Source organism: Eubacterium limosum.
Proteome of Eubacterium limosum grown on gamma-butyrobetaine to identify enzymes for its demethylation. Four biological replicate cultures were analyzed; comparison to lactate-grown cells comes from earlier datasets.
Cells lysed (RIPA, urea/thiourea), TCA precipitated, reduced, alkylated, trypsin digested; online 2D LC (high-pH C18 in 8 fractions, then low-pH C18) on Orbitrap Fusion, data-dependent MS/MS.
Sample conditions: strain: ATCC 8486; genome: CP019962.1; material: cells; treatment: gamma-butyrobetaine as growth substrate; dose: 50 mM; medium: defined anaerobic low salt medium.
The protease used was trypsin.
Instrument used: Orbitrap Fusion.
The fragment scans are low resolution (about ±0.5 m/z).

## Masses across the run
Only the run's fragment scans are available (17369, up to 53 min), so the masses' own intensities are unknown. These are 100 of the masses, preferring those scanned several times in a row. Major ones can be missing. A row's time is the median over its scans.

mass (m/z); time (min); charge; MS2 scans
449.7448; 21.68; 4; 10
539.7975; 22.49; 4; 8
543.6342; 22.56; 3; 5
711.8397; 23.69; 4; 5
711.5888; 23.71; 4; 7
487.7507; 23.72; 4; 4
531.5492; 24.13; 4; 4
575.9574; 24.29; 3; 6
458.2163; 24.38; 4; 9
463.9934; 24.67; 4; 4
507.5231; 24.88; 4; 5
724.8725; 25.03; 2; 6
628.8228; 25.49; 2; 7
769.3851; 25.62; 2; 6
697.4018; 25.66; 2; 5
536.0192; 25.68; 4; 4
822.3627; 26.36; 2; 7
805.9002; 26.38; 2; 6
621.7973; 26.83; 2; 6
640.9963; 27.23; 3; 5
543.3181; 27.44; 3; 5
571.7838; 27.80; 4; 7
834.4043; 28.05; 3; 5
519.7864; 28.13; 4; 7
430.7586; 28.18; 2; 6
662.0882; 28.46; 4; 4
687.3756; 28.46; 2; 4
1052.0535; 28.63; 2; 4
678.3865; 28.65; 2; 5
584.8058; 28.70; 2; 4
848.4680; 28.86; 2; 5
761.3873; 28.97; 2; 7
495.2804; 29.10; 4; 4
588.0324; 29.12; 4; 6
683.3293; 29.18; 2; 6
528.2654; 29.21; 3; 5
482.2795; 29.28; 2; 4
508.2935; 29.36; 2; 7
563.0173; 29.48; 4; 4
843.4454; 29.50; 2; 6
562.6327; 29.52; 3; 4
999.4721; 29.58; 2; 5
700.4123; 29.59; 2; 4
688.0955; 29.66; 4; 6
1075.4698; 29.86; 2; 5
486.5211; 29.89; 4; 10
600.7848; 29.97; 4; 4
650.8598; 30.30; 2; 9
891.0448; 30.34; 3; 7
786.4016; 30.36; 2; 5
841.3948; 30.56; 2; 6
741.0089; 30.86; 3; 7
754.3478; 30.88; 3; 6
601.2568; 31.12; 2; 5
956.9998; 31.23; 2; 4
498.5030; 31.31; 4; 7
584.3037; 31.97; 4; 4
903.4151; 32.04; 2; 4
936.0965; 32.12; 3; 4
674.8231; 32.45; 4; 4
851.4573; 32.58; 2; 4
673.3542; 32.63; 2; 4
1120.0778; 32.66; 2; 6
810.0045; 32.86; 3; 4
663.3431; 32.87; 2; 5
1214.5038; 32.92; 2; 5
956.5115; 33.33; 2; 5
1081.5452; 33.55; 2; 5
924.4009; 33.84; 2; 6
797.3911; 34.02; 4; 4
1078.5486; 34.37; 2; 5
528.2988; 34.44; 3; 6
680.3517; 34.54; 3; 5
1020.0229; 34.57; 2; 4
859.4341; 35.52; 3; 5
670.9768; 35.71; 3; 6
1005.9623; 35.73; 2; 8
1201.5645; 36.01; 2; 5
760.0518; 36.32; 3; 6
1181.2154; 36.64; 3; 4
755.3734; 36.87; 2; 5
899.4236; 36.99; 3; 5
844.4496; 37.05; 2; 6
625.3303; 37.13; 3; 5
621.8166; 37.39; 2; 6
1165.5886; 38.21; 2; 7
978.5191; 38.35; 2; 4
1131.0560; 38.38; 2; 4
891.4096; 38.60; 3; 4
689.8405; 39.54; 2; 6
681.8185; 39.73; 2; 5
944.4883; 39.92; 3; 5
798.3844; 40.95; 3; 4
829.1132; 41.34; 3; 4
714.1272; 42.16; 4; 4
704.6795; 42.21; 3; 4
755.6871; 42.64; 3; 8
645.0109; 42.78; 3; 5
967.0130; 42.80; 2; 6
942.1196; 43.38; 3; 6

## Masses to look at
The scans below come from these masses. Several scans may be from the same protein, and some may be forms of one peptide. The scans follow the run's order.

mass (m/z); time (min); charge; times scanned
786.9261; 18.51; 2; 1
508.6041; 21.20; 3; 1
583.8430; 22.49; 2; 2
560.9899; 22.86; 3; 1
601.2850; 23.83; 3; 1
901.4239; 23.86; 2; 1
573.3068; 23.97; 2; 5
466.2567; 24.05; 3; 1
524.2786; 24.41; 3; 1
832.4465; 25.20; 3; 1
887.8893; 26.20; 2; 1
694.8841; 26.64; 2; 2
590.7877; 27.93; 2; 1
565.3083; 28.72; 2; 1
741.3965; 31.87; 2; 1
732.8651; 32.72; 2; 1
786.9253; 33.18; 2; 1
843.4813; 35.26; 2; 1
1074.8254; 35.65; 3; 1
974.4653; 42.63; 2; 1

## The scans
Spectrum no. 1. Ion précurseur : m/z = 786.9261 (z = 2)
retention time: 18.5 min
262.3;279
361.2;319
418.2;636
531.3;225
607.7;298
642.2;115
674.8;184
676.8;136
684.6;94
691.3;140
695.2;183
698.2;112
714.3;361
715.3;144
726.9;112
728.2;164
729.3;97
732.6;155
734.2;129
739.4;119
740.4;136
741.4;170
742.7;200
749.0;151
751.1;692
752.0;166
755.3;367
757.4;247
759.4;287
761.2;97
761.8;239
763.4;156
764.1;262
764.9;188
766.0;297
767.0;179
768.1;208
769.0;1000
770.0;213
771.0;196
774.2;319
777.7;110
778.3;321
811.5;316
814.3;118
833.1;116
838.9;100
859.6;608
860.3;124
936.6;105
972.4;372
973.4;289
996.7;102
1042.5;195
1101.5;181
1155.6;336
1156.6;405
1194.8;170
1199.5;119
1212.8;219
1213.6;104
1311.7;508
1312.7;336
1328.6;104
Shortlist: {"LMEVQLAEQLGVSR": 0.99}
Protein: GntR family transcriptional regulator (PTZ04_16960, A0ABT5UVG1)
Matched peaks:
262.3;279 = y2
361.2;319 = y3
418.2;636 = y4
531.3;225 = y5
607.7;298 = ?
642.2;115 = ?
674.8;184 = ?
676.8;136 = ?
684.6;94 = ?
691.3;140 = ?
695.2;183 = ?
698.2;112 = ?
714.3;361 = b6
715.3;144 = b6 isotope
726.9;112 = ?
728.2;164 = ?
729.3;97 = ?
732.6;155 = ?
734.2;129 = ?
739.4;119 = ?
740.4;136 = ?
741.4;170 = ?
742.7;200 = ?
749.0;151 = ?
751.1;692 = ?
752.0;166 = ?
755.3;367 = ?
757.4;247 = a7
759.4;287 = ?
761.2;97 = ?
761.8;239 = ?
763.4;156 = ?
764.1;262 = ?
764.9;188 = ?
766.0;297 = ?
767.0;179 = ?
768.1;208 = ?
769.0;1000 = ?
770.0;213 = ?
771.0;196 = ?
774.2;319 = ?
777.7;110 = ?
778.3;321 = precursor-H2O++
811.5;316 = ?
814.3;118 = ?
833.1;116 = ?
838.9;100 = ?
859.6;608 = y8
860.3;124 = ?
936.6;105 = ?
972.4;372 = y9
973.4;289 = y9 isotope
996.7;102 = ?
1042.5;195 = b9
1101.5;181 = ?
1155.6;336 = b10
1156.6;405 = ?
1194.8;170 = ?
1199.5;119 = y11
1212.8;219 = ?
1213.6;104 = ?
1311.7;508 = b12
1312.7;336 = b12 isotope
1328.6;104 = y12

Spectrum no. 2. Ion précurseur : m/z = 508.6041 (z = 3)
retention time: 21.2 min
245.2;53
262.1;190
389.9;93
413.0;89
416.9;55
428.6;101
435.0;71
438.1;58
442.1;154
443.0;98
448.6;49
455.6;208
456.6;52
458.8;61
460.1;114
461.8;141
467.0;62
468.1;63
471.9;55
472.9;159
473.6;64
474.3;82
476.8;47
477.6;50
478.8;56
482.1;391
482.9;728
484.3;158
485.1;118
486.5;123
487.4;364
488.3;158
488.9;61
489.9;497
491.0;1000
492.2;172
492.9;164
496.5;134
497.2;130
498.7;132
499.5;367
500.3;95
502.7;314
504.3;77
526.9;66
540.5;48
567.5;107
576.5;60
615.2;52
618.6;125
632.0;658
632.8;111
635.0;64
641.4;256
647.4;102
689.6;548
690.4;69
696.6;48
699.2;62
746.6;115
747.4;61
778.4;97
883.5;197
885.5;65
Shortlist: {"VRVEYVHHIEDK": 0.99}
Protein: GntR family transcriptional regulator (PTZ04_16960, A0ABT5UVG1)
Matched peaks:
245.2;53 = y2-NH3
262.1;190 = y2
389.9;93 = y6++
413.0;89 = ?
416.9;55 = ?
428.6;101 = ?
435.0;71 = ?
438.1;58 = ?
442.1;154 = ?
443.0;98 = ?
448.6;49 = ?
455.6;208 = ?
456.6;52 = ?
458.8;61 = ?
460.1;114 = b11+++
461.8;141 = ?
467.0;62 = ?
468.1;63 = ?
471.9;55 = ?
472.9;159 = ?
473.6;64 = ?
474.3;82 = ?
476.8;47 = ?
477.6;50 = ?
478.8;56 = ?
482.1;391 = ?
482.9;728 = ?
484.3;158 = b4
485.1;118 = ?
486.5;123 = ?
487.4;364 = ?
488.3;158 = ?
488.9;61 = ?
489.9;497 = ?
491.0;1000 = ?
492.2;172 = ?
492.9;164 = ?
496.5;134 = ?
497.2;130 = ?
498.7;132 = ?
499.5;367 = ?
500.3;95 = ?
502.7;314 = precursor-H2O+++
504.3;77 = y4
526.9;66 = ?
540.5;48 = ?
567.5;107 = b9++
576.5;60 = ?
615.2;52 = ?
618.6;125 = ?
632.0;658 = b10++
632.8;111 = ?
635.0;64 = y10++
641.4;256 = y5
647.4;102 = b5
689.6;548 = b11++
690.4;69 = ?
696.6;48 = ?
699.2;62 = ?
746.6;115 = b6
747.4;61 = b6 isotope
778.4;97 = y6
883.5;197 = b7
885.5;65 = ?

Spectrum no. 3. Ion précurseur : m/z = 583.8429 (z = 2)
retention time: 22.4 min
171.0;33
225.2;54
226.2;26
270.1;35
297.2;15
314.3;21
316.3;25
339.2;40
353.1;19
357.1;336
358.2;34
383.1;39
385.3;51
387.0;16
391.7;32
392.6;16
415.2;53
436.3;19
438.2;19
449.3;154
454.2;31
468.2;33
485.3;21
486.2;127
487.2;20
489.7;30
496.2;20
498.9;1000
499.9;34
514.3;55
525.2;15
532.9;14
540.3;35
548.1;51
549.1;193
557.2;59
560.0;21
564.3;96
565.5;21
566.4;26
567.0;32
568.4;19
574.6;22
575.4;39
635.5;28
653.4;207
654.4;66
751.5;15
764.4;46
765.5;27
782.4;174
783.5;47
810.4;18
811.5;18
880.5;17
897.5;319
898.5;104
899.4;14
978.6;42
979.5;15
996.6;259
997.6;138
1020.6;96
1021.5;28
Shortlist: {"AVVDEAPKPLK": 0.99}
Protein: Large ribosomal subunit protein bL12 (rplL, A0A0U3G159)
Matched peaks:
171.0;33 = b2
225.2;54 = ?
226.2;26 = ?
270.1;35 = b3
297.2;15 = ?
314.3;21 = ?
316.3;25 = ?
339.2;40 = y3-H2O
353.1;19 = ?
357.1;336 = y3
358.2;34 = y3 isotope
383.1;39 = ?
385.3;51 = b4
387.0;16 = ?
391.7;32 = y7++
392.6;16 = ?
415.2;53 = ?
436.3;19 = ?
438.2;19 = ?
449.3;154 = y8++
454.2;31 = ?
468.2;33 = ?
485.3;21 = y4
486.2;127 = a5
487.2;20 = ?
489.7;30 = ?
496.2;20 = b5-H2O
498.9;1000 = y9++
499.9;34 = ?
514.3;55 = b5
525.2;15 = ?
532.9;14 = ?
540.3;35 = ?
548.1;51 = ?
549.1;193 = ?
557.2;59 = a6
560.0;21 = ?
564.3;96 = y5-H2O
565.5;21 = y5-H2O isotope
566.4;26 = ?
567.0;32 = ?
568.4;19 = ?
574.6;22 = ?
575.4;39 = ?
635.5;28 = y6-H2O
653.4;207 = y6
654.4;66 = ?
751.5;15 = ?
764.4;46 = y7-H2O
765.5;27 = ?
782.4;174 = y7
783.5;47 = y7 isotope
810.4;18 = b8
811.5;18 = ?
880.5;17 = ?
897.5;319 = y8
898.5;104 = y8 isotope
899.4;14 = ?
978.6;42 = y9-H2O
979.5;15 = ?
996.6;259 = y9
997.6;138 = y9 isotope
1020.6;96 = b10
1021.5;28 = b10 isotope

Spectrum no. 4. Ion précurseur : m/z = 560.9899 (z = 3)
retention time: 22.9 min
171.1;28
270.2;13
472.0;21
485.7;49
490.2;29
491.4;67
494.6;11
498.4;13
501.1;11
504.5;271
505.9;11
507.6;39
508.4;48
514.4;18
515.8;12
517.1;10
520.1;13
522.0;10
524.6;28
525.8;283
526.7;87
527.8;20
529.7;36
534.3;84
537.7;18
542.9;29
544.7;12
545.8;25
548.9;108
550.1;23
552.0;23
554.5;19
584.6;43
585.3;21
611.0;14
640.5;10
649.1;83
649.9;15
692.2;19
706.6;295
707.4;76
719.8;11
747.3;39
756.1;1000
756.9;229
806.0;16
Relative to scan 3, this peptide measures about 514.28 Da heavier. The peaks in common include scan 3's b2. Shifted by that mass, divided by the ion's charge: that scan's y7++ to 649.1 (y12++ here), y8++ to 706.6 (y13++ here), y9++ to 756.1 (y14++ here).
Shortlist: {"AVVDEAPKPLKEGVTK": 0.90}
Protein: Large ribosomal subunit protein bL12 (rplL, A0A0U3G159)
Matched peaks:
171.1;28 = b2
270.2;13 = ?
472.0;21 = ?
485.7;49 = ?
490.2;29 = ?
491.4;67 = y9-H2O++
494.6;11 = ?
498.4;13 = ?
501.1;11 = ?
504.5;271 = y14+++
505.9;11 = ?
507.6;39 = ?
508.4;48 = ?
514.4;18 = ?
515.8;12 = ?
517.1;10 = ?
520.1;13 = ?
522.0;10 = ?
524.6;28 = ?
525.8;283 = ?
526.7;87 = ?
527.8;20 = ?
529.7;36 = ?
534.3;84 = ?
537.7;18 = ?
542.9;29 = ?
544.7;12 = ?
545.8;25 = ?
548.9;108 = y10++
550.1;23 = ?
552.0;23 = ?
554.5;19 = ?
584.6;43 = y11++
585.3;21 = b6
611.0;14 = ?
640.5;10 = ?
649.1;83 = y12++
649.9;15 = ?
692.2;19 = ?
706.6;295 = y13++
707.4;76 = ?
719.8;11 = ?
747.3;39 = ?
756.1;1000 = y14++
756.9;229 = ?
806.0;16 = ?

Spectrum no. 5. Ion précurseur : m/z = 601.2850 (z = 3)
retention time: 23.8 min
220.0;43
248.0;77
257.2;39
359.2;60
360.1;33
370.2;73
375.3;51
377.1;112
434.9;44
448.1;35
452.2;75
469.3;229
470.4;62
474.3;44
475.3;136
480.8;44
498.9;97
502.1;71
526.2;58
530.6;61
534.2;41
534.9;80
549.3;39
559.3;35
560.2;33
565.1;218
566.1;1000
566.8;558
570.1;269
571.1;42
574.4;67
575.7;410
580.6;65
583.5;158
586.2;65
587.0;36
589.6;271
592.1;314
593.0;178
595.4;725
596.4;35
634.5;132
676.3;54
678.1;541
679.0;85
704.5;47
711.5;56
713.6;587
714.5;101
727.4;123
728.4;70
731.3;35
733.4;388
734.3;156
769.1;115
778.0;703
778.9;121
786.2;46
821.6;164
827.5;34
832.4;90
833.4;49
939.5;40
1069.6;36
Shortlist: {"C[Carbamidomethyl]SEASEAAGAHIQITEK": 0.99}
Protein: GntR family transcriptional regulator (PTZ04_16960, A0ABT5UVG1)
Matched peaks:
220.0;43 = a2
248.0;77 = b2
257.2;39 = ?
359.2;60 = ?
360.1;33 = ?
370.2;73 = ?
375.3;51 = ?
377.1;112 = b3 or y3
434.9;44 = ?
448.1;35 = b4
452.2;75 = ?
469.3;229 = ?
470.4;62 = ?
474.3;44 = ?
475.3;136 = ?
480.8;44 = ?
498.9;97 = y9++
502.1;71 = ?
526.2;58 = ?
530.6;61 = ?
534.2;41 = ?
534.9;80 = ?
549.3;39 = ?
559.3;35 = ?
560.2;33 = ?
565.1;218 = ?
566.1;1000 = ?
566.8;558 = ?
570.1;269 = y11++
571.1;42 = ?
574.4;67 = ?
575.7;410 = ?
580.6;65 = ?
583.5;158 = ?
586.2;65 = ?
587.0;36 = ?
589.6;271 = ?
592.1;314 = ?
593.0;178 = ?
595.4;725 = precursor-H2O+++
596.4;35 = ?
634.5;132 = y12++
676.3;54 = ?
678.1;541 = y13++
679.0;85 = ?
704.5;47 = ?
711.5;56 = ?
713.6;587 = y14++ or b14++
714.5;101 = ?
727.4;123 = ?
728.4;70 = ?
731.3;35 = y6
733.4;388 = ?
734.3;156 = ?
769.1;115 = y15-H2O++
778.0;703 = y15++
778.9;121 = ?
786.2;46 = ?
821.6;164 = y16++
827.5;34 = ?
832.4;90 = ?
833.4;49 = ?
939.5;40 = y8
1069.6;36 = ?

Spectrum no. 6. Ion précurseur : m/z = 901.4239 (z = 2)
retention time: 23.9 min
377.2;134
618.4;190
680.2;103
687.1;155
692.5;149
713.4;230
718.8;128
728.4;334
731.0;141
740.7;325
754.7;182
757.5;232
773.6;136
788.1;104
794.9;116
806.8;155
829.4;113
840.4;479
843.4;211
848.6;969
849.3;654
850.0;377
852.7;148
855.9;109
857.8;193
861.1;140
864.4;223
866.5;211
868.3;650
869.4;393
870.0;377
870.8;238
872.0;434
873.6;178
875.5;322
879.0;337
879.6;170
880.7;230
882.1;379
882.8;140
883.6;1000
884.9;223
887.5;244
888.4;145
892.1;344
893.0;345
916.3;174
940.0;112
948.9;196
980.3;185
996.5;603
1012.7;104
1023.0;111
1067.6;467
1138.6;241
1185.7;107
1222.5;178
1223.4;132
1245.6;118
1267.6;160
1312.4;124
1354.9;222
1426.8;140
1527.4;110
Shortlist: {"C[Carbamidomethyl]SEASEAAGAHIQITEK": 0.99}
Protein: GntR family transcriptional regulator (PTZ04_16960, A0ABT5UVG1)
Matched peaks:
377.2;134 = y3 or b3
618.4;190 = y5
680.2;103 = ?
687.1;155 = ?
692.5;149 = ?
713.4;230 = ?
718.8;128 = ?
728.4;334 = ?
731.0;141 = ?
740.7;325 = ?
754.7;182 = ?
757.5;232 = ?
773.6;136 = ?
788.1;104 = ?
794.9;116 = ?
806.8;155 = ?
829.4;113 = ?
840.4;479 = ?
843.4;211 = ?
848.6;969 = ?
849.3;654 = ?
850.0;377 = ?
852.7;148 = ?
855.9;109 = ?
857.8;193 = ?
861.1;140 = ?
864.4;223 = ?
866.5;211 = ?
868.3;650 = y7
869.4;393 = y7 isotope
870.0;377 = ?
870.8;238 = ?
872.0;434 = ?
873.6;178 = ?
875.5;322 = ?
879.0;337 = ?
879.6;170 = ?
880.7;230 = ?
882.1;379 = ?
882.8;140 = ?
883.6;1000 = ?
884.9;223 = ?
887.5;244 = ?
888.4;145 = ?
892.1;344 = precursor-H2O++
893.0;345 = ?
916.3;174 = b10-H2O
940.0;112 = ?
948.9;196 = ?
980.3;185 = ?
996.5;603 = y9
1012.7;104 = ?
1023.0;111 = ?
1067.6;467 = y10
1138.6;241 = y11
1185.7;107 = ?
1222.5;178 = ?
1223.4;132 = ?
1245.6;118 = ?
1267.6;160 = y12
1312.4;124 = b13
1354.9;222 = y13
1426.8;140 = ?
1527.4;110 = ?

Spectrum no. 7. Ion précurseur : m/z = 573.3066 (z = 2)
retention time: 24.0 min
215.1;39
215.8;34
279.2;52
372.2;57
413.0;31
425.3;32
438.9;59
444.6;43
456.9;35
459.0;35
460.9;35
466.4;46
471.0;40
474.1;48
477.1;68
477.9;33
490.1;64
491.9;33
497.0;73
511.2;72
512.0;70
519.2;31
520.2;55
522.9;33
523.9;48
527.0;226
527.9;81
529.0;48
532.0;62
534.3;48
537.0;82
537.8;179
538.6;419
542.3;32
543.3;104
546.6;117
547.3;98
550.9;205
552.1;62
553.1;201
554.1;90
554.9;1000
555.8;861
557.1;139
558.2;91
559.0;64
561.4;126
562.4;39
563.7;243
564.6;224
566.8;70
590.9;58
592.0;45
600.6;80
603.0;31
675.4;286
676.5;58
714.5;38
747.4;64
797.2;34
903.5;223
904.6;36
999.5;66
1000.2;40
Shortlist: {"IEEVGGSVEVK": 0.99}
Protein: Large ribosomal subunit protein bL12 (rplL, A0A0U3G159)
Matched peaks:
215.1;39 = a2
215.8;34 = ?
279.2;52 = ?
372.2;57 = b3
413.0;31 = ?
425.3;32 = ?
438.9;59 = ?
444.6;43 = ?
456.9;35 = ?
459.0;35 = ?
460.9;35 = ?
466.4;46 = ?
471.0;40 = ?
474.1;48 = ?
477.1;68 = ?
477.9;33 = ?
490.1;64 = ?
491.9;33 = ?
497.0;73 = ?
511.2;72 = ?
512.0;70 = ?
519.2;31 = ?
520.2;55 = ?
522.9;33 = ?
523.9;48 = ?
527.0;226 = ?
527.9;81 = ?
529.0;48 = ?
532.0;62 = ?
534.3;48 = ?
537.0;82 = ?
537.8;179 = ?
538.6;419 = ?
542.3;32 = ?
543.3;104 = y5-H2O
546.6;117 = ?
547.3;98 = ?
550.9;205 = ?
552.1;62 = ?
553.1;201 = ?
554.1;90 = ?
554.9;1000 = ?
555.8;861 = ?
557.1;139 = ?
558.2;91 = ?
559.0;64 = ?
561.4;126 = y5
562.4;39 = y5 isotope
563.7;243 = ?
564.6;224 = ?
566.8;70 = ?
590.9;58 = ?
592.0;45 = ?
600.6;80 = ?
603.0;31 = ?
675.4;286 = y7
676.5;58 = y7 isotope
714.5;38 = ?
747.4;64 = ?
797.2;34 = ?
903.5;223 = y9
904.6;36 = y9 isotope
999.5;66 = b10
1000.2;40 = ?

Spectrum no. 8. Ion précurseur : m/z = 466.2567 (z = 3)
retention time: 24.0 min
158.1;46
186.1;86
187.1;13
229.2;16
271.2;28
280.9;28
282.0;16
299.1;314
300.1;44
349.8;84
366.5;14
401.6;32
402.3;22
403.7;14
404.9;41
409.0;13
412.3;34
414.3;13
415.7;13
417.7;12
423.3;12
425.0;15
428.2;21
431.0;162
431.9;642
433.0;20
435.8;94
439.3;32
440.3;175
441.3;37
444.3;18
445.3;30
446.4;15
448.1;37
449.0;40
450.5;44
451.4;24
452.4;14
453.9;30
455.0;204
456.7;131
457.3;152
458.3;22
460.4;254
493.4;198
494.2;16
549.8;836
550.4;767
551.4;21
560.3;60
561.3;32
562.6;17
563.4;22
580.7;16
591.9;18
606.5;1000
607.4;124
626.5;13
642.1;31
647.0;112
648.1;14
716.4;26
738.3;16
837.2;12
Shortlist: {"NAIIN[Deamidated]GDLKPGQR": 0.98}
Protein: GntR family transcriptional regulator (PTZ04_16960, A0ABT5UVG1)
Matched peaks:
158.1;46 = ?
186.1;86 = b2
187.1;13 = ?
229.2;16 = ?
271.2;28 = a3
280.9;28 = ?
282.0;16 = ?
299.1;314 = b3
300.1;44 = ?
349.8;84 = y6++
366.5;14 = ?
401.6;32 = ?
402.3;22 = ?
403.7;14 = ?
404.9;41 = ?
409.0;13 = ?
412.3;34 = b4
414.3;13 = ?
415.7;13 = ?
417.7;12 = ?
423.3;12 = ?
425.0;15 = ?
428.2;21 = ?
431.0;162 = ?
431.9;642 = ?
433.0;20 = ?
435.8;94 = y8++
439.3;32 = y4-H2O
440.3;175 = y4-NH3
441.3;37 = y4-NH3 isotope
444.3;18 = ?
445.3;30 = ?
446.4;15 = ?
448.1;37 = ?
449.0;40 = ?
450.5;44 = ?
451.4;24 = ?
452.4;14 = ?
453.9;30 = ?
455.0;204 = ?
456.7;131 = ?
457.3;152 = y4
458.3;22 = y4 isotope
460.4;254 = precursor-H2O+++
493.4;198 = y9++
494.2;16 = ?
549.8;836 = y10++
550.4;767 = ?
551.4;21 = ?
560.3;60 = ?
561.3;32 = ?
562.6;17 = ?
563.4;22 = ?
580.7;16 = ?
591.9;18 = ?
606.5;1000 = y11++
607.4;124 = ?
626.5;13 = ?
642.1;31 = y12++
647.0;112 = ?
648.1;14 = ?
716.4;26 = ?
738.3;16 = ?
837.2;12 = ?

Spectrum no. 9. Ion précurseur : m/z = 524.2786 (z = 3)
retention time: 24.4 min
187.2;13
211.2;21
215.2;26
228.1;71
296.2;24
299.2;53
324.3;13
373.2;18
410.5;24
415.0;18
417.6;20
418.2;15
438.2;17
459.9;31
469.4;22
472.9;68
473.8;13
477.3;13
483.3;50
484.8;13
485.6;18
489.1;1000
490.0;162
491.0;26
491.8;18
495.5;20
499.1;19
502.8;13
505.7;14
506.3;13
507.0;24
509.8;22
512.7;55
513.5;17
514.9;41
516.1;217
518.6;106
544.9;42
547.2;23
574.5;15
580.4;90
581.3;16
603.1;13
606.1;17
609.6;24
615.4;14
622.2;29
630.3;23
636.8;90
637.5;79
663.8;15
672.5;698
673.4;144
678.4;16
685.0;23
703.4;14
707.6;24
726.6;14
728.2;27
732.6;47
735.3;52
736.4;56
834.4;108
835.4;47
Shortlist: {"VQAIAVEDDRVEAR": 0.99}
Protein: NimC/NimA family protein (B2M23_18960, A0AAC9QWQ9)
Matched peaks:
187.2;13 = ?
211.2;21 = b2-NH3
215.2;26 = ?
228.1;71 = ?
296.2;24 = ?
299.2;53 = b3
324.3;13 = ?
373.2;18 = ?
410.5;24 = ?
415.0;18 = ?
417.6;20 = ?
418.2;15 = ?
438.2;17 = ?
459.9;31 = ?
469.4;22 = ?
472.9;68 = ?
473.8;13 = ?
477.3;13 = ?
483.3;50 = b5
484.8;13 = ?
485.6;18 = ?
489.1;1000 = ?
490.0;162 = ?
491.0;26 = ?
491.8;18 = ?
495.5;20 = y8++
499.1;19 = ?
502.8;13 = ?
505.7;14 = ?
506.3;13 = ?
507.0;24 = ?
509.8;22 = ?
512.7;55 = ?
513.5;17 = ?
514.9;41 = ?
516.1;217 = ?
518.6;106 = precursor-H2O+++
544.9;42 = y9++
547.2;23 = ?
574.5;15 = ?
580.4;90 = y10++
581.3;16 = ?
603.1;13 = ?
606.1;17 = ?
609.6;24 = ?
615.4;14 = ?
622.2;29 = ?
630.3;23 = y5
636.8;90 = y11++
637.5;79 = ?
663.8;15 = ?
672.5;698 = y12++
673.4;144 = ?
678.4;16 = ?
685.0;23 = ?
703.4;14 = ?
707.6;24 = ?
726.6;14 = ?
728.2;27 = ?
732.6;47 = ?
735.3;52 = ?
736.4;56 = y13++
834.4;108 = ?
835.4;47 = ?

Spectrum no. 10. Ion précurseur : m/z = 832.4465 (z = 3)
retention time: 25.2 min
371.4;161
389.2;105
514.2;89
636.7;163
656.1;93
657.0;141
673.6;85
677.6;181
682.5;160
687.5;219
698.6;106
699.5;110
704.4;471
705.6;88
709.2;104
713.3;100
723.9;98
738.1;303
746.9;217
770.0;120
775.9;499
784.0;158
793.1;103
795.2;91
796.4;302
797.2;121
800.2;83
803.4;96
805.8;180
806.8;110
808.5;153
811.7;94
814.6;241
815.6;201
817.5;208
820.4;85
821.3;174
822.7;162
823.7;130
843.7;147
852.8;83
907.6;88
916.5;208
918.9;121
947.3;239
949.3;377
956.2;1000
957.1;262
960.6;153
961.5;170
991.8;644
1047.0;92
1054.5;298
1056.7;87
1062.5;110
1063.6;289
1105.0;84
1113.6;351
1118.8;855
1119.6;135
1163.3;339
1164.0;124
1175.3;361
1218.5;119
Compared with scan 4, the neutral mass is about 814.37 Da heavier. Shifted by that mass, divided by the ion's charge: that scan's y10++ to 956.2 (y17++ here), y11++ to 991.8 (y18++ here), y13++ to 1113.6 (y20++ here), y14++ to 1163.3 (y21++ here), y14+++ to 775.9 (y21+++ here).
Shortlist: {"AVVDEAPKPLKEGVTKEEADEIK": 0.99}
Protein: Large ribosomal subunit protein bL12 (rplL, A0A0U3G159)
Matched peaks:
371.4;161 = ?
389.2;105 = y3
514.2;89 = b5
636.7;163 = ?
656.1;93 = ?
657.0;141 = ?
673.6;85 = ?
677.6;181 = ?
682.5;160 = b7
687.5;219 = ?
698.6;106 = ?
699.5;110 = ?
704.4;471 = y6
705.6;88 = ?
709.2;104 = ?
713.3;100 = ?
723.9;98 = ?
738.1;303 = y13++
746.9;217 = ?
770.0;120 = ?
775.9;499 = y21+++
784.0;158 = ?
793.1;103 = ?
795.2;91 = y14++
796.4;302 = ?
797.2;121 = ?
800.2;83 = ?
803.4;96 = ?
805.8;180 = ?
806.8;110 = ?
808.5;153 = ?
811.7;94 = ?
814.6;241 = ?
815.6;201 = ?
817.5;208 = ?
820.4;85 = ?
821.3;174 = ?
822.7;162 = ?
823.7;130 = ?
843.7;147 = y15++
852.8;83 = ?
907.6;88 = b9 or y16++
916.5;208 = ?
918.9;121 = ?
947.3;239 = ?
949.3;377 = ?
956.2;1000 = y17++
957.1;262 = ?
960.6;153 = ?
961.5;170 = y8
991.8;644 = y18++
1047.0;92 = ?
1054.5;298 = ?
1056.7;87 = ?
1062.5;110 = y9
1063.6;289 = ?
1105.0;84 = ?
1113.6;351 = y20++
1118.8;855 = b21++
1119.6;135 = ?
1163.3;339 = y21++
1164.0;124 = ?
1175.3;361 = b22++
1218.5;119 = y11

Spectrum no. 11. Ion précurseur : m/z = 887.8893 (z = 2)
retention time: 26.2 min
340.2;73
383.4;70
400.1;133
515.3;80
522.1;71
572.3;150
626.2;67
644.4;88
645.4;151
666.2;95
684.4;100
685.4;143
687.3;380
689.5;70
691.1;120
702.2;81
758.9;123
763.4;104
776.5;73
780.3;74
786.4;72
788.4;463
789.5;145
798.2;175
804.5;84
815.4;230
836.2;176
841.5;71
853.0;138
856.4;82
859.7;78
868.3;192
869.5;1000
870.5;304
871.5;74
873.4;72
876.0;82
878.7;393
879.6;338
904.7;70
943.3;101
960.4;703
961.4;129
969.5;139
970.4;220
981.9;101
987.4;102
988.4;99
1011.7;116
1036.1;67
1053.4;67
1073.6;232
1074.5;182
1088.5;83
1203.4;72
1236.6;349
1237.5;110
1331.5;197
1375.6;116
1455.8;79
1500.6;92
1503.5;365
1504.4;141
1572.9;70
Shortlist: {"C[Carbamidomethyl]NTYYLATTDGDQPR": 0.99}
Protein: NimC/NimA family protein (B2M23_18960, A0AAC9QWQ9)
Matched peaks:
340.2;73 = ?
383.4;70 = ?
400.1;133 = y3
515.3;80 = y4
522.1;71 = b4-NH3
572.3;150 = y5
626.2;67 = ?
644.4;88 = ?
645.4;151 = ?
666.2;95 = ?
684.4;100 = b5-H2O
685.4;143 = ?
687.3;380 = y6
689.5;70 = ?
691.1;120 = ?
702.2;81 = b5
758.9;123 = ?
763.4;104 = ?
776.5;73 = ?
780.3;74 = ?
786.4;72 = ?
788.4;463 = y7
789.5;145 = y7 isotope
798.2;175 = ?
804.5;84 = ?
815.4;230 = b6
836.2;176 = ?
841.5;71 = ?
853.0;138 = ?
856.4;82 = ?
859.7;78 = ?
868.3;192 = ?
869.5;1000 = ?
870.5;304 = ?
871.5;74 = ?
873.4;72 = ?
876.0;82 = ?
878.7;393 = precursor-H2O++
879.6;338 = ?
904.7;70 = ?
943.3;101 = ?
960.4;703 = y9
961.4;129 = y9 isotope
969.5;139 = b8-H2O
970.4;220 = b8-NH3
981.9;101 = ?
987.4;102 = b8
988.4;99 = ?
1011.7;116 = ?
1036.1;67 = ?
1053.4;67 = ?
1073.6;232 = y10
1074.5;182 = y10 isotope
1088.5;83 = b9
1203.4;72 = b10
1236.6;349 = y11
1237.5;110 = y11 isotope
1331.5;197 = ?
1375.6;116 = b12
1455.8;79 = ?
1500.6;92 = y13
1503.5;365 = b13
1504.4;141 = b13 isotope
1572.9;70 = ?

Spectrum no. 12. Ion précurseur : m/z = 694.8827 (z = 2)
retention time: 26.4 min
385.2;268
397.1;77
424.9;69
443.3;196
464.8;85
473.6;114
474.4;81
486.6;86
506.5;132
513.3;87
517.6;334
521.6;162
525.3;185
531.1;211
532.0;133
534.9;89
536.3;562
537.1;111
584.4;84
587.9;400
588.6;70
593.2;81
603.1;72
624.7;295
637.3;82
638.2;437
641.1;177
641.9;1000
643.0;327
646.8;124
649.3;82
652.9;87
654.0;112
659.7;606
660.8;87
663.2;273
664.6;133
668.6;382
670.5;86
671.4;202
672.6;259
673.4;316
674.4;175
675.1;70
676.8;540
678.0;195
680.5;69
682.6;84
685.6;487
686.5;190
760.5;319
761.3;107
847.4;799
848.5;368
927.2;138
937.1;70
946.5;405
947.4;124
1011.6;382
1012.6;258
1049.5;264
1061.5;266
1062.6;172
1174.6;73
Shortlist: {"LTLDVSSC[Carbamidomethyl]KPLR": 0.99}
Protein: GntR family transcriptional regulator (PTZ04_16960, A0ABT5UVG1)
Matched peaks:
385.2;268 = y3
397.1;77 = ?
424.9;69 = ?
443.3;196 = b4
464.8;85 = ?
473.6;114 = ?
474.4;81 = ?
486.6;86 = ?
506.5;132 = ?
513.3;87 = y4
517.6;334 = ?
521.6;162 = ?
525.3;185 = ?
531.1;211 = ?
532.0;133 = ?
534.9;89 = ?
536.3;562 = ?
537.1;111 = ?
584.4;84 = ?
587.9;400 = y10++
588.6;70 = ?
593.2;81 = ?
603.1;72 = ?
624.7;295 = ?
637.3;82 = ?
638.2;437 = y11++
641.1;177 = ?
641.9;1000 = ?
643.0;327 = ?
646.8;124 = ?
649.3;82 = ?
652.9;87 = ?
654.0;112 = ?
659.7;606 = ?
660.8;87 = ?
663.2;273 = ?
664.6;133 = ?
668.6;382 = ?
670.5;86 = ?
671.4;202 = ?
672.6;259 = ?
673.4;316 = y5
674.4;175 = y5 isotope
675.1;70 = ?
676.8;540 = ?
678.0;195 = ?
680.5;69 = ?
682.6;84 = ?
685.6;487 = precursor-H2O++
686.5;190 = ?
760.5;319 = y6
761.3;107 = y6 isotope
847.4;799 = y7
848.5;368 = y7 isotope
927.2;138 = ?
937.1;70 = ?
946.5;405 = y8
947.4;124 = y8 isotope
1011.6;382 = ?
1012.6;258 = ?
1049.5;264 = ?
1061.5;266 = y9
1062.6;172 = y9 isotope
1174.6;73 = y10

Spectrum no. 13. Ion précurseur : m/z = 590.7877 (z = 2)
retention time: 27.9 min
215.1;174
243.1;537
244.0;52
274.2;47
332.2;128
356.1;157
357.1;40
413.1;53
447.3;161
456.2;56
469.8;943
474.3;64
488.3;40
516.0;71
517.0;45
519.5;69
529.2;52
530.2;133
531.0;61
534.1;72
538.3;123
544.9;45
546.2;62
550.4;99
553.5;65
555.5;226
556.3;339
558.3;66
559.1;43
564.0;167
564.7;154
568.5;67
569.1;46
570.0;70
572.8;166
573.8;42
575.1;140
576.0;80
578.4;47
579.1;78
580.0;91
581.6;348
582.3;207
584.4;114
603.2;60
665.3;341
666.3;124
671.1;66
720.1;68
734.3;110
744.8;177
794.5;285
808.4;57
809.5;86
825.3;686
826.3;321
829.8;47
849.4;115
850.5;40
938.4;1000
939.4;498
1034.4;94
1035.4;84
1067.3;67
Shortlist: {"IEIC[Carbamidomethyl]AFDGQK": 0.99}
Protein: NimC/NimA family protein (B2M23_18960, A0AAC9QWQ9)
Matched peaks:
215.1;174 = a2
243.1;537 = b2
244.0;52 = ?
274.2;47 = ?
332.2;128 = y3
356.1;157 = b3
357.1;40 = b3 isotope
413.1;53 = y7++
447.3;161 = y4
456.2;56 = ?
469.8;943 = y8++
474.3;64 = ?
488.3;40 = a4
516.0;71 = ?
517.0;45 = ?
519.5;69 = ?
529.2;52 = ?
530.2;133 = ?
531.0;61 = ?
534.1;72 = ?
538.3;123 = ?
544.9;45 = ?
546.2;62 = ?
550.4;99 = ?
553.5;65 = ?
555.5;226 = ?
556.3;339 = ?
558.3;66 = ?
559.1;43 = ?
564.0;167 = ?
564.7;154 = ?
568.5;67 = ?
569.1;46 = b5-H2O
570.0;70 = ?
572.8;166 = ?
573.8;42 = ?
575.1;140 = ?
576.0;80 = ?
578.4;47 = ?
579.1;78 = ?
580.0;91 = ?
581.6;348 = precursor-H2O++
582.3;207 = ?
584.4;114 = ?
603.2;60 = ?
665.3;341 = y6
666.3;124 = y6 isotope
671.1;66 = ?
720.1;68 = ?
734.3;110 = b6
744.8;177 = ?
794.5;285 = ?
808.4;57 = ?
809.5;86 = ?
825.3;686 = y7
826.3;321 = y7 isotope
829.8;47 = ?
849.4;115 = b7
850.5;40 = b7 isotope
938.4;1000 = y8
939.4;498 = y8 isotope
1034.4;94 = b9
1035.4;84 = ?
1067.3;67 = ?

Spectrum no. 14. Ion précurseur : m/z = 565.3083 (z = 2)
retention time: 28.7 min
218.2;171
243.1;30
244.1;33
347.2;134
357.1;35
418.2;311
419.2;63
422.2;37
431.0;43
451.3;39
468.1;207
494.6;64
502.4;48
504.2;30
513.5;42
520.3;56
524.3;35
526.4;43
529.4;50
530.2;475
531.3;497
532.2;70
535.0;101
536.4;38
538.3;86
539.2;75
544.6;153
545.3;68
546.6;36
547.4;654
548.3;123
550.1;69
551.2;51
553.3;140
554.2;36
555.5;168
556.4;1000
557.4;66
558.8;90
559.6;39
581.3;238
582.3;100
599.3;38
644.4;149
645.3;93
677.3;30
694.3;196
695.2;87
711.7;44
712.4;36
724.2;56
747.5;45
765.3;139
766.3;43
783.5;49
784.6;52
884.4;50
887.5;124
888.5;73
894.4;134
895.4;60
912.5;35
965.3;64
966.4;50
Shortlist: {"EIDQILAEAK": 0.99}
Protein: Putative pyruvate, phosphate dikinase regulatory protein (yqfL, A0A6N3G5Z9)
Matched peaks:
218.2;171 = y2
243.1;30 = b2
244.1;33 = ?
347.2;134 = y3
357.1;35 = ?
418.2;311 = y4
419.2;63 = y4 isotope
422.2;37 = ?
431.0;43 = ?
451.3;39 = ?
468.1;207 = b4-H2O
494.6;64 = ?
502.4;48 = ?
504.2;30 = ?
513.5;42 = ?
520.3;56 = ?
524.3;35 = ?
526.4;43 = ?
529.4;50 = ?
530.2;475 = ?
531.3;497 = y5
532.2;70 = y5 isotope
535.0;101 = ?
536.4;38 = ?
538.3;86 = ?
539.2;75 = ?
544.6;153 = ?
545.3;68 = ?
546.6;36 = ?
547.4;654 = ?
548.3;123 = ?
550.1;69 = ?
551.2;51 = ?
553.3;140 = ?
554.2;36 = ?
555.5;168 = ?
556.4;1000 = precursor-H2O++
557.4;66 = ?
558.8;90 = ?
559.6;39 = ?
581.3;238 = b5-H2O
582.3;100 = b5-H2O isotope
599.3;38 = b5
644.4;149 = y6
645.3;93 = ?
677.3;30 = ?
694.3;196 = b6-H2O
695.2;87 = b6-H2O isotope
711.7;44 = ?
712.4;36 = b6
724.2;56 = ?
747.5;45 = ?
765.3;139 = b7-H2O
766.3;43 = ?
783.5;49 = b7
784.6;52 = ?
884.4;50 = ?
887.5;124 = y8
888.5;73 = y8 isotope
894.4;134 = b8-H2O
895.4;60 = ?
912.5;35 = b8
965.3;64 = ?
966.4;50 = ?

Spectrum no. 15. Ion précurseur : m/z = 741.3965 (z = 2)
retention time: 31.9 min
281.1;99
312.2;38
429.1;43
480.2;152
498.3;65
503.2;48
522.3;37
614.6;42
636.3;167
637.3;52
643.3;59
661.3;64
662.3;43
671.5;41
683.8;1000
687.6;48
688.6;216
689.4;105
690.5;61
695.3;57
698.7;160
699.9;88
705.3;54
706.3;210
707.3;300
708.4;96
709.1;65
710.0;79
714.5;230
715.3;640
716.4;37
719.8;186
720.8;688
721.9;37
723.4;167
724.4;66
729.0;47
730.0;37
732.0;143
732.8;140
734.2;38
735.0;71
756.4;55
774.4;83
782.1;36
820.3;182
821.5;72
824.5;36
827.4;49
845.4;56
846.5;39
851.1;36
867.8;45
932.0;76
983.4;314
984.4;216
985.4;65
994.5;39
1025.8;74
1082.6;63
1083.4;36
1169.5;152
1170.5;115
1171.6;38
Shortlist: {"TPISVYLANNNFK via the M+1 peak": 0.99}
Protein: Putative pyruvate, phosphate dikinase regulatory protein (yqfL, A0A6N3G5Z9)
Matched peaks:
281.1;99 = ?
312.2;38 = b3
429.1;43 = ?
480.2;152 = b5-H2O
498.3;65 = b5
503.2;48 = ?
522.3;37 = y4
614.6;42 = ?
636.3;167 = y5
637.3;52 = y5 isotope
643.3;59 = b6-H2O
661.3;64 = b6
662.3;43 = ?
671.5;41 = ?
683.8;1000 = ?
687.6;48 = ?
688.6;216 = ?
689.4;105 = ?
690.5;61 = ?
695.3;57 = ?
698.7;160 = ?
699.9;88 = ?
705.3;54 = ?
706.3;210 = ?
707.3;300 = y6
708.4;96 = y6 isotope
709.1;65 = ?
710.0;79 = ?
714.5;230 = ?
715.3;640 = ?
716.4;37 = ?
719.8;186 = ?
720.8;688 = ?
721.9;37 = ?
723.4;167 = ?
724.4;66 = ?
729.0;47 = ?
730.0;37 = ?
732.0;143 = precursor-H2O++
732.8;140 = ?
734.2;38 = ?
735.0;71 = ?
756.4;55 = b7-H2O
774.4;83 = b7
782.1;36 = ?
820.3;182 = y7
821.5;72 = y7 isotope
824.5;36 = ?
827.4;49 = b8-H2O
845.4;56 = b8
846.5;39 = b8 isotope
851.1;36 = ?
867.8;45 = ?
932.0;76 = ?
983.4;314 = y8
984.4;216 = y8 isotope
985.4;65 = ?
994.5;39 = ?
1025.8;74 = ?
1082.6;63 = y9
1083.4;36 = y9 isotope
1169.5;152 = y10
1170.5;115 = ?
1171.6;38 = ?

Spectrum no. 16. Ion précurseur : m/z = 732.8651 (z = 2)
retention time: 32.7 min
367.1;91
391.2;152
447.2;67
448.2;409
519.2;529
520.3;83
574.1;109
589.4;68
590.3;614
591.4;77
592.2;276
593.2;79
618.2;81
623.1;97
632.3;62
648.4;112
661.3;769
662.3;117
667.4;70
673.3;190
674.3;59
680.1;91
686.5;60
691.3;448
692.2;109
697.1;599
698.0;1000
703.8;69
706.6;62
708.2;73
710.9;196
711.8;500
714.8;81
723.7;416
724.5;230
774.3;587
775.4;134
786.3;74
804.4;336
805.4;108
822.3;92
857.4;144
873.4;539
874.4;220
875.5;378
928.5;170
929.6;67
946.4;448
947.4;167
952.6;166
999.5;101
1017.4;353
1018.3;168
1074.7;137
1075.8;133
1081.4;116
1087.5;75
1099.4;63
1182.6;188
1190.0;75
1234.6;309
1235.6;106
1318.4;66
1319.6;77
Shortlist: {"TEFDVVLAAAGDQ[Deamidated]K": 0.98}
Protein: Large ribosomal subunit protein bL12 (rplL, A0A0U3G159)
Matched peaks:
367.1;91 = ?
391.2;152 = y3
447.2;67 = ?
448.2;409 = y4
519.2;529 = y5
520.3;83 = y5 isotope
574.1;109 = ?
589.4;68 = ?
590.3;614 = y6
591.4;77 = y6 isotope
592.2;276 = b5
593.2;79 = b5 isotope
618.2;81 = y12++
623.1;97 = ?
632.3;62 = ?
648.4;112 = ?
661.3;769 = y7
662.3;117 = y7 isotope
667.4;70 = ?
673.3;190 = b6-H2O or y13-H2O++
674.3;59 = ?
680.1;91 = ?
686.5;60 = ?
691.3;448 = b6
692.2;109 = b6 isotope
697.1;599 = ?
698.0;1000 = ?
703.8;69 = ?
706.6;62 = ?
708.2;73 = ?
710.9;196 = ?
711.8;500 = ?
714.8;81 = ?
723.7;416 = precursor-H2O++
724.5;230 = ?
774.3;587 = y8
775.4;134 = y8 isotope
786.3;74 = b7-H2O
804.4;336 = b7
805.4;108 = b7 isotope
822.3;92 = ?
857.4;144 = b8-H2O
873.4;539 = y9
874.4;220 = y9 isotope
875.5;378 = b8
928.5;170 = b9-H2O
929.6;67 = b9-H2O isotope
946.4;448 = b9
947.4;167 = b9 isotope
952.6;166 = ?
999.5;101 = b10-H2O
1017.4;353 = b10
1018.3;168 = b10 isotope
1074.7;137 = b11
1075.8;133 = ?
1081.4;116 = ?
1087.5;75 = y11
1099.4;63 = ?
1182.6;188 = ?
1190.0;75 = ?
1234.6;309 = y12
1235.6;106 = y12 isotope
1318.4;66 = ?
1319.6;77 = ?

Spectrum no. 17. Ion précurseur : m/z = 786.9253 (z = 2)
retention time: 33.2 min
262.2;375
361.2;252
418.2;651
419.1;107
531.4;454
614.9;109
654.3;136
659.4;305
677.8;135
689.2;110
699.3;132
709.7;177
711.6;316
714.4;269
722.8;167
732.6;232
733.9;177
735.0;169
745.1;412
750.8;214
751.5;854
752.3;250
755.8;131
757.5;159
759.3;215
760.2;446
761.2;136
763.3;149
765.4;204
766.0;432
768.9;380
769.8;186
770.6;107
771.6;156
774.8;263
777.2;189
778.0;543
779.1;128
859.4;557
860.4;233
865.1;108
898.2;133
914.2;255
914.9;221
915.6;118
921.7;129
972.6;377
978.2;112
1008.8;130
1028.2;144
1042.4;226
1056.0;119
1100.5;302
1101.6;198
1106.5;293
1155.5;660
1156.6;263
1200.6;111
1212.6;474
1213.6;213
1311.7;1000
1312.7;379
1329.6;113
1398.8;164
Same precursor as scan 1, but 15 min later. The peaks in common include scan 1's b10, b12, y2, y3, y4, y5, y8 and y9.
Shortlist: {"LMEVQLAEQLGVSR": 0.99}
Protein: GntR family transcriptional regulator (PTZ04_16960, A0ABT5UVG1)
Matched peaks:
262.2;375 = y2
361.2;252 = y3
418.2;651 = y4
419.1;107 = y4 isotope
531.4;454 = y5
614.9;109 = ?
654.3;136 = ?
659.4;305 = y6
677.8;135 = ?
689.2;110 = ?
699.3;132 = ?
709.7;177 = ?
711.6;316 = ?
714.4;269 = b6
722.8;167 = ?
732.6;232 = ?
733.9;177 = ?
735.0;169 = ?
745.1;412 = ?
750.8;214 = ?
751.5;854 = ?
752.3;250 = ?
755.8;131 = ?
757.5;159 = ?
759.3;215 = ?
760.2;446 = ?
761.2;136 = ?
763.3;149 = ?
765.4;204 = ?
766.0;432 = ?
768.9;380 = ?
769.8;186 = ?
770.6;107 = ?
771.6;156 = ?
774.8;263 = ?
777.2;189 = ?
778.0;543 = precursor-H2O++
779.1;128 = ?
859.4;557 = y8
860.4;233 = y8 isotope
865.1;108 = ?
898.2;133 = ?
914.2;255 = ?
914.9;221 = ?
915.6;118 = ?
921.7;129 = ?
972.6;377 = y9
978.2;112 = ?
1008.8;130 = ?
1028.2;144 = ?
1042.4;226 = b9
1056.0;119 = ?
1100.5;302 = y10
1101.6;198 = y10 isotope
1106.5;293 = ?
1155.5;660 = b10
1156.6;263 = b10 isotope
1200.6;111 = ?
1212.6;474 = b11
1213.6;213 = b11 isotope
1311.7;1000 = b12
1312.7;379 = b12 isotope
1329.6;113 = ?
1398.8;164 = b13

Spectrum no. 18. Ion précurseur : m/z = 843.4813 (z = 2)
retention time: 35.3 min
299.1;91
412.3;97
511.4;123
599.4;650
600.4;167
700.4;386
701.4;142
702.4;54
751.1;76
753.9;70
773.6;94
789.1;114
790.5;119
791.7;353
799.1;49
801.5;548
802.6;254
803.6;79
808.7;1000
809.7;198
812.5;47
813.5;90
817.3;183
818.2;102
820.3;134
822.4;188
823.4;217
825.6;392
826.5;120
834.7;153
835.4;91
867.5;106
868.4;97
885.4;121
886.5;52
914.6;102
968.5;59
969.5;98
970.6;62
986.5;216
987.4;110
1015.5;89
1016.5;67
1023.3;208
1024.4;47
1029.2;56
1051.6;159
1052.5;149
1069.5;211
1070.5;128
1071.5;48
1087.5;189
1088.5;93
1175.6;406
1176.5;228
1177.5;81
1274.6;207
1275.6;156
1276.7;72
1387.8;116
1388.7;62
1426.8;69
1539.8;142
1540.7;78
Shortlist: {"NALLVC[Carbamidomethyl]TITTPELLK": 0.99}
Protein: Putative pyruvate, phosphate dikinase regulatory protein (yqfL, A0A6N3G5Z9)
Matched peaks:
299.1;91 = b3
412.3;97 = b4
511.4;123 = b5
599.4;650 = y5
600.4;167 = y5 isotope
700.4;386 = y6
701.4;142 = y6 isotope
702.4;54 = ?
751.1;76 = y13++
753.9;70 = ?
773.6;94 = ?
789.1;114 = ?
790.5;119 = ?
791.7;353 = ?
799.1;49 = ?
801.5;548 = y7
802.6;254 = y7 isotope
803.6;79 = ?
808.7;1000 = ?
809.7;198 = ?
812.5;47 = ?
813.5;90 = ?
817.3;183 = ?
818.2;102 = ?
820.3;134 = ?
822.4;188 = ?
823.4;217 = ?
825.6;392 = ?
826.5;120 = ?
834.7;153 = precursor-H2O++
835.4;91 = ?
867.5;106 = b8-H2O
868.4;97 = ?
885.4;121 = b8
886.5;52 = b8 isotope
914.6;102 = y8
968.5;59 = b9-H2O
969.5;98 = b9-NH3
970.6;62 = b9-NH3 isotope
986.5;216 = b9
987.4;110 = b9 isotope
1015.5;89 = y9
1016.5;67 = y9 isotope
1023.3;208 = ?
1024.4;47 = ?
1029.2;56 = ?
1051.6;159 = ?
1052.5;149 = ?
1069.5;211 = b10-H2O
1070.5;128 = ?
1071.5;48 = ?
1087.5;189 = b10
1088.5;93 = b10 isotope
1175.6;406 = y10
1176.5;228 = y10 isotope
1177.5;81 = ?
1274.6;207 = y11
1275.6;156 = y11 isotope
1276.7;72 = ?
1387.8;116 = y12
1388.7;62 = y12 isotope
1426.8;69 = b13
1539.8;142 = b14
1540.7;78 = b14 isotope

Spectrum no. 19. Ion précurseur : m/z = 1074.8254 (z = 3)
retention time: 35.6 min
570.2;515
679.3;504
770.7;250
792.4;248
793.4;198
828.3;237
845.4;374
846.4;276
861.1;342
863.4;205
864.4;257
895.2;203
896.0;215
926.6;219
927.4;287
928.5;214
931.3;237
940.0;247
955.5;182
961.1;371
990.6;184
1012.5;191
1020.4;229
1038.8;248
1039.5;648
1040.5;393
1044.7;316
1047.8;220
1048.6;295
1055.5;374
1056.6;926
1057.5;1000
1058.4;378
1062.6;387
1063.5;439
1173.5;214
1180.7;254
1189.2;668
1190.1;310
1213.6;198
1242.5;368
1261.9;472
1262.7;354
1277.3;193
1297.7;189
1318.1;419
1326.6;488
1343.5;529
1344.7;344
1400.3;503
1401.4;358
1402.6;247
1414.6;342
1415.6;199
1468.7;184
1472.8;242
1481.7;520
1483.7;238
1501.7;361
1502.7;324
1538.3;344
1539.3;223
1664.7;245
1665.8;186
Shortlist: {"QHMLDGYPELQNMYSATDDNTQVFYLK via the M+1 peak": 0.98}
Protein: NimC/NimA family protein (B2M23_18960, A0AAC9QWQ9)
Matched peaks:
570.2;515 = y4
679.3;504 = ?
770.7;250 = ?
792.4;248 = ?
793.4;198 = ?
828.3;237 = b7-NH3
845.4;374 = b7
846.4;276 = ?
861.1;342 = b14++
863.4;205 = ?
864.4;257 = ?
895.2;203 = ?
896.0;215 = ?
926.6;219 = ?
927.4;287 = ?
928.5;214 = ?
931.3;237 = b16-NH3++ or b16-H2O++
940.0;247 = b16++
955.5;182 = y16++
961.1;371 = ?
990.6;184 = b17++
1012.5;191 = y8
1020.4;229 = ?
1038.8;248 = b18-H2O++
1039.5;648 = ?
1040.5;393 = ?
1044.7;316 = ?
1047.8;220 = b18++
1048.6;295 = ?
1055.5;374 = ?
1056.6;926 = ?
1057.5;1000 = ?
1058.4;378 = ?
1062.6;387 = ?
1063.5;439 = ?
1173.5;214 = ?
1180.7;254 = ?
1189.2;668 = y20++
1190.1;310 = ?
1213.6;198 = ?
1242.5;368 = y10
1261.9;472 = ?
1262.7;354 = ?
1277.3;193 = b22++
1297.7;189 = ?
1318.1;419 = ?
1326.6;488 = b23++
1343.5;529 = y11
1344.7;344 = y11 isotope
1400.3;503 = b24++
1401.4;358 = ?
1402.6;247 = ?
1414.6;342 = y12
1415.6;199 = y12 isotope
1468.7;184 = ?
1472.8;242 = b25-H2O++
1481.7;520 = b25++
1483.7;238 = ?
1501.7;361 = y13
1502.7;324 = y13 isotope
1538.3;344 = b26++
1539.3;223 = ?
1664.7;245 = y14
1665.8;186 = y14 isotope

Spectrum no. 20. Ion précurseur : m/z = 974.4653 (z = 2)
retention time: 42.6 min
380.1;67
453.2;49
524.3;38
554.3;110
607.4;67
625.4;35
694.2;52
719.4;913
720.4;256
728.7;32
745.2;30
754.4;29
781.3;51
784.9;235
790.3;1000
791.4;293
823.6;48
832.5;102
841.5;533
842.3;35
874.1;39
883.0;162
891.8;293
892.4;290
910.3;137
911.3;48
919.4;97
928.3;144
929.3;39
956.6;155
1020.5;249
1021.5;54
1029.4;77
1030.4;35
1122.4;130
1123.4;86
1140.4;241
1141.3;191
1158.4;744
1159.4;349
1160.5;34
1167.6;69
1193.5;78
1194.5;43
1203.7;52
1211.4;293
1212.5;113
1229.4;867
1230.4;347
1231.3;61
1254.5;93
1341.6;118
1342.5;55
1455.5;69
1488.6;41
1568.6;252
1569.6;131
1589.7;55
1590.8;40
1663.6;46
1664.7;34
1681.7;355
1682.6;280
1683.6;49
Shortlist: {"DATATFSSFTEAPEIITF": 0.99}
Protein: NimC/NimA family protein (B2M23_18960, A0AAC9QWQ9)
Matched peaks:
380.1;67 = y3
453.2;49 = ?
524.3;38 = ?
554.3;110 = ?
607.4;67 = b6
625.4;35 = ?
694.2;52 = b7
719.4;913 = y6
720.4;256 = y6 isotope
728.7;32 = ?
745.2;30 = ?
754.4;29 = ?
781.3;51 = b8
784.9;235 = ?
790.3;1000 = y7
791.4;293 = y7 isotope
823.6;48 = ?
832.5;102 = ?
841.5;533 = ?
842.3;35 = ?
874.1;39 = ?
883.0;162 = ?
891.8;293 = ?
892.4;290 = ?
910.3;137 = b9-H2O
911.3;48 = ?
919.4;97 = y8
928.3;144 = b9
929.3;39 = b9 isotope
956.6;155 = ?
1020.5;249 = y9
1021.5;54 = y9 isotope
1029.4;77 = b10
1030.4;35 = b10 isotope
1122.4;130 = ?
1123.4;86 = ?
1140.4;241 = b11-H2O
1141.3;191 = b11-H2O isotope
1158.4;744 = b11
1159.4;349 = b11 isotope
1160.5;34 = ?
1167.6;69 = y10
1193.5;78 = ?
1194.5;43 = ?
1203.7;52 = ?
1211.4;293 = b12-H2O
1212.5;113 = b12-H2O isotope
1229.4;867 = b12
1230.4;347 = b12 isotope
1231.3;61 = ?
1254.5;93 = y11
1341.6;118 = y12
1342.5;55 = y12 isotope
1455.5;69 = b14
1488.6;41 = y13
1568.6;252 = b15
1569.6;131 = b15 isotope
1589.7;55 = y14
1590.8;40 = y14 isotope
1663.6;46 = b16-H2O
1664.7;34 = ?
1681.7;355 = b16
1682.6;280 = b16 isotope
1683.6;49 = ?

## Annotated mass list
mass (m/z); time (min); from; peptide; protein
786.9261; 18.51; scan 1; LMEVQLAEQLGVSR; GntR family transcriptional regulator (A0ABT5UVG1)
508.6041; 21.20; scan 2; VRVEYVHHIEDK; GntR family transcriptional regulator (A0ABT5UVG1)
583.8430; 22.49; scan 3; AVVDEAPKPLK; rplL
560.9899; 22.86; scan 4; AVVDEAPKPLKEGVTK; rplL
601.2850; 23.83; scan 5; C[Carbamidomethyl]SEASEAAGAHIQITEK; GntR family transcriptional regulator (A0ABT5UVG1)
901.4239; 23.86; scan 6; C[Carbamidomethyl]SEASEAAGAHIQITEK; GntR family transcriptional regulator (A0ABT5UVG1)
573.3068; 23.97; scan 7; IEEVGGSVEVK; rplL
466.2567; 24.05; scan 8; NAIIN[Deamidated]GDLKPGQR; GntR family transcriptional regulator (A0ABT5UVG1)
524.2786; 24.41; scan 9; VQAIAVEDDRVEAR; NimC/NimA family protein (A0AAC9QWQ9)
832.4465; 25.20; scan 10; AVVDEAPKPLKEGVTKEEADEIK; rplL
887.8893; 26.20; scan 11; C[Carbamidomethyl]NTYYLATTDGDQPR; NimC/NimA family protein (A0AAC9QWQ9)
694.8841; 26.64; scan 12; LTLDVSSC[Carbamidomethyl]KPLR; GntR family transcriptional regulator (A0ABT5UVG1)
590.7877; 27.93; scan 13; IEIC[Carbamidomethyl]AFDGQK; NimC/NimA family protein (A0AAC9QWQ9)
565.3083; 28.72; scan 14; EIDQILAEAK; yqfL
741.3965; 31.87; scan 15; TPISVYLANNNFK via the M+1 peak; yqfL
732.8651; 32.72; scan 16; TEFDVVLAAAGDQ[Deamidated]K; rplL
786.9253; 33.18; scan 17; LMEVQLAEQLGVSR; GntR family transcriptional regulator (A0ABT5UVG1)
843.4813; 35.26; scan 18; NALLVC[Carbamidomethyl]TITTPELLK; yqfL
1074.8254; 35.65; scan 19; QHMLDGYPELQNMYSATDDNTQVFYLK via the M+1 peak; NimC/NimA family protein (A0AAC9QWQ9)
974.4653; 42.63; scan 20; DATATFSSFTEAPEIITF; NimC/NimA family protein (A0AAC9QWQ9)

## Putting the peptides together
- Scans 1, 2, 5, 6, 8, 12 and 17: 5 peptides of GntR family transcriptional regulator (PTZ04_16960, A0ABT5UVG1). These scans cover residues 10-21, 30-56, 173-184 and 203-219 of its 226 residues.
- Scans 3, 4, 7, 10 and 16: 5 peptides of Large ribosomal subunit protein bL12 (rplL, A0A0U3G159). These scans cover residues 58-71, 91-113 and 116-126 of its 126 residues.
- Scans 9, 11, 13, 19 and 20: 5 peptides of NimC/NimA family protein (B2M23_18960, A0AAC9QWQ9). These scans cover residues 11-25, 59-68 and 72-130 of its 130 residues.
- Scans 14, 15 and 18: 3 peptides of Putative pyruvate, phosphate dikinase regulatory protein (yqfL, A0A6N3G5Z9). These scans cover residues 52-61, 64-78 and 162-174 of its 273 residues.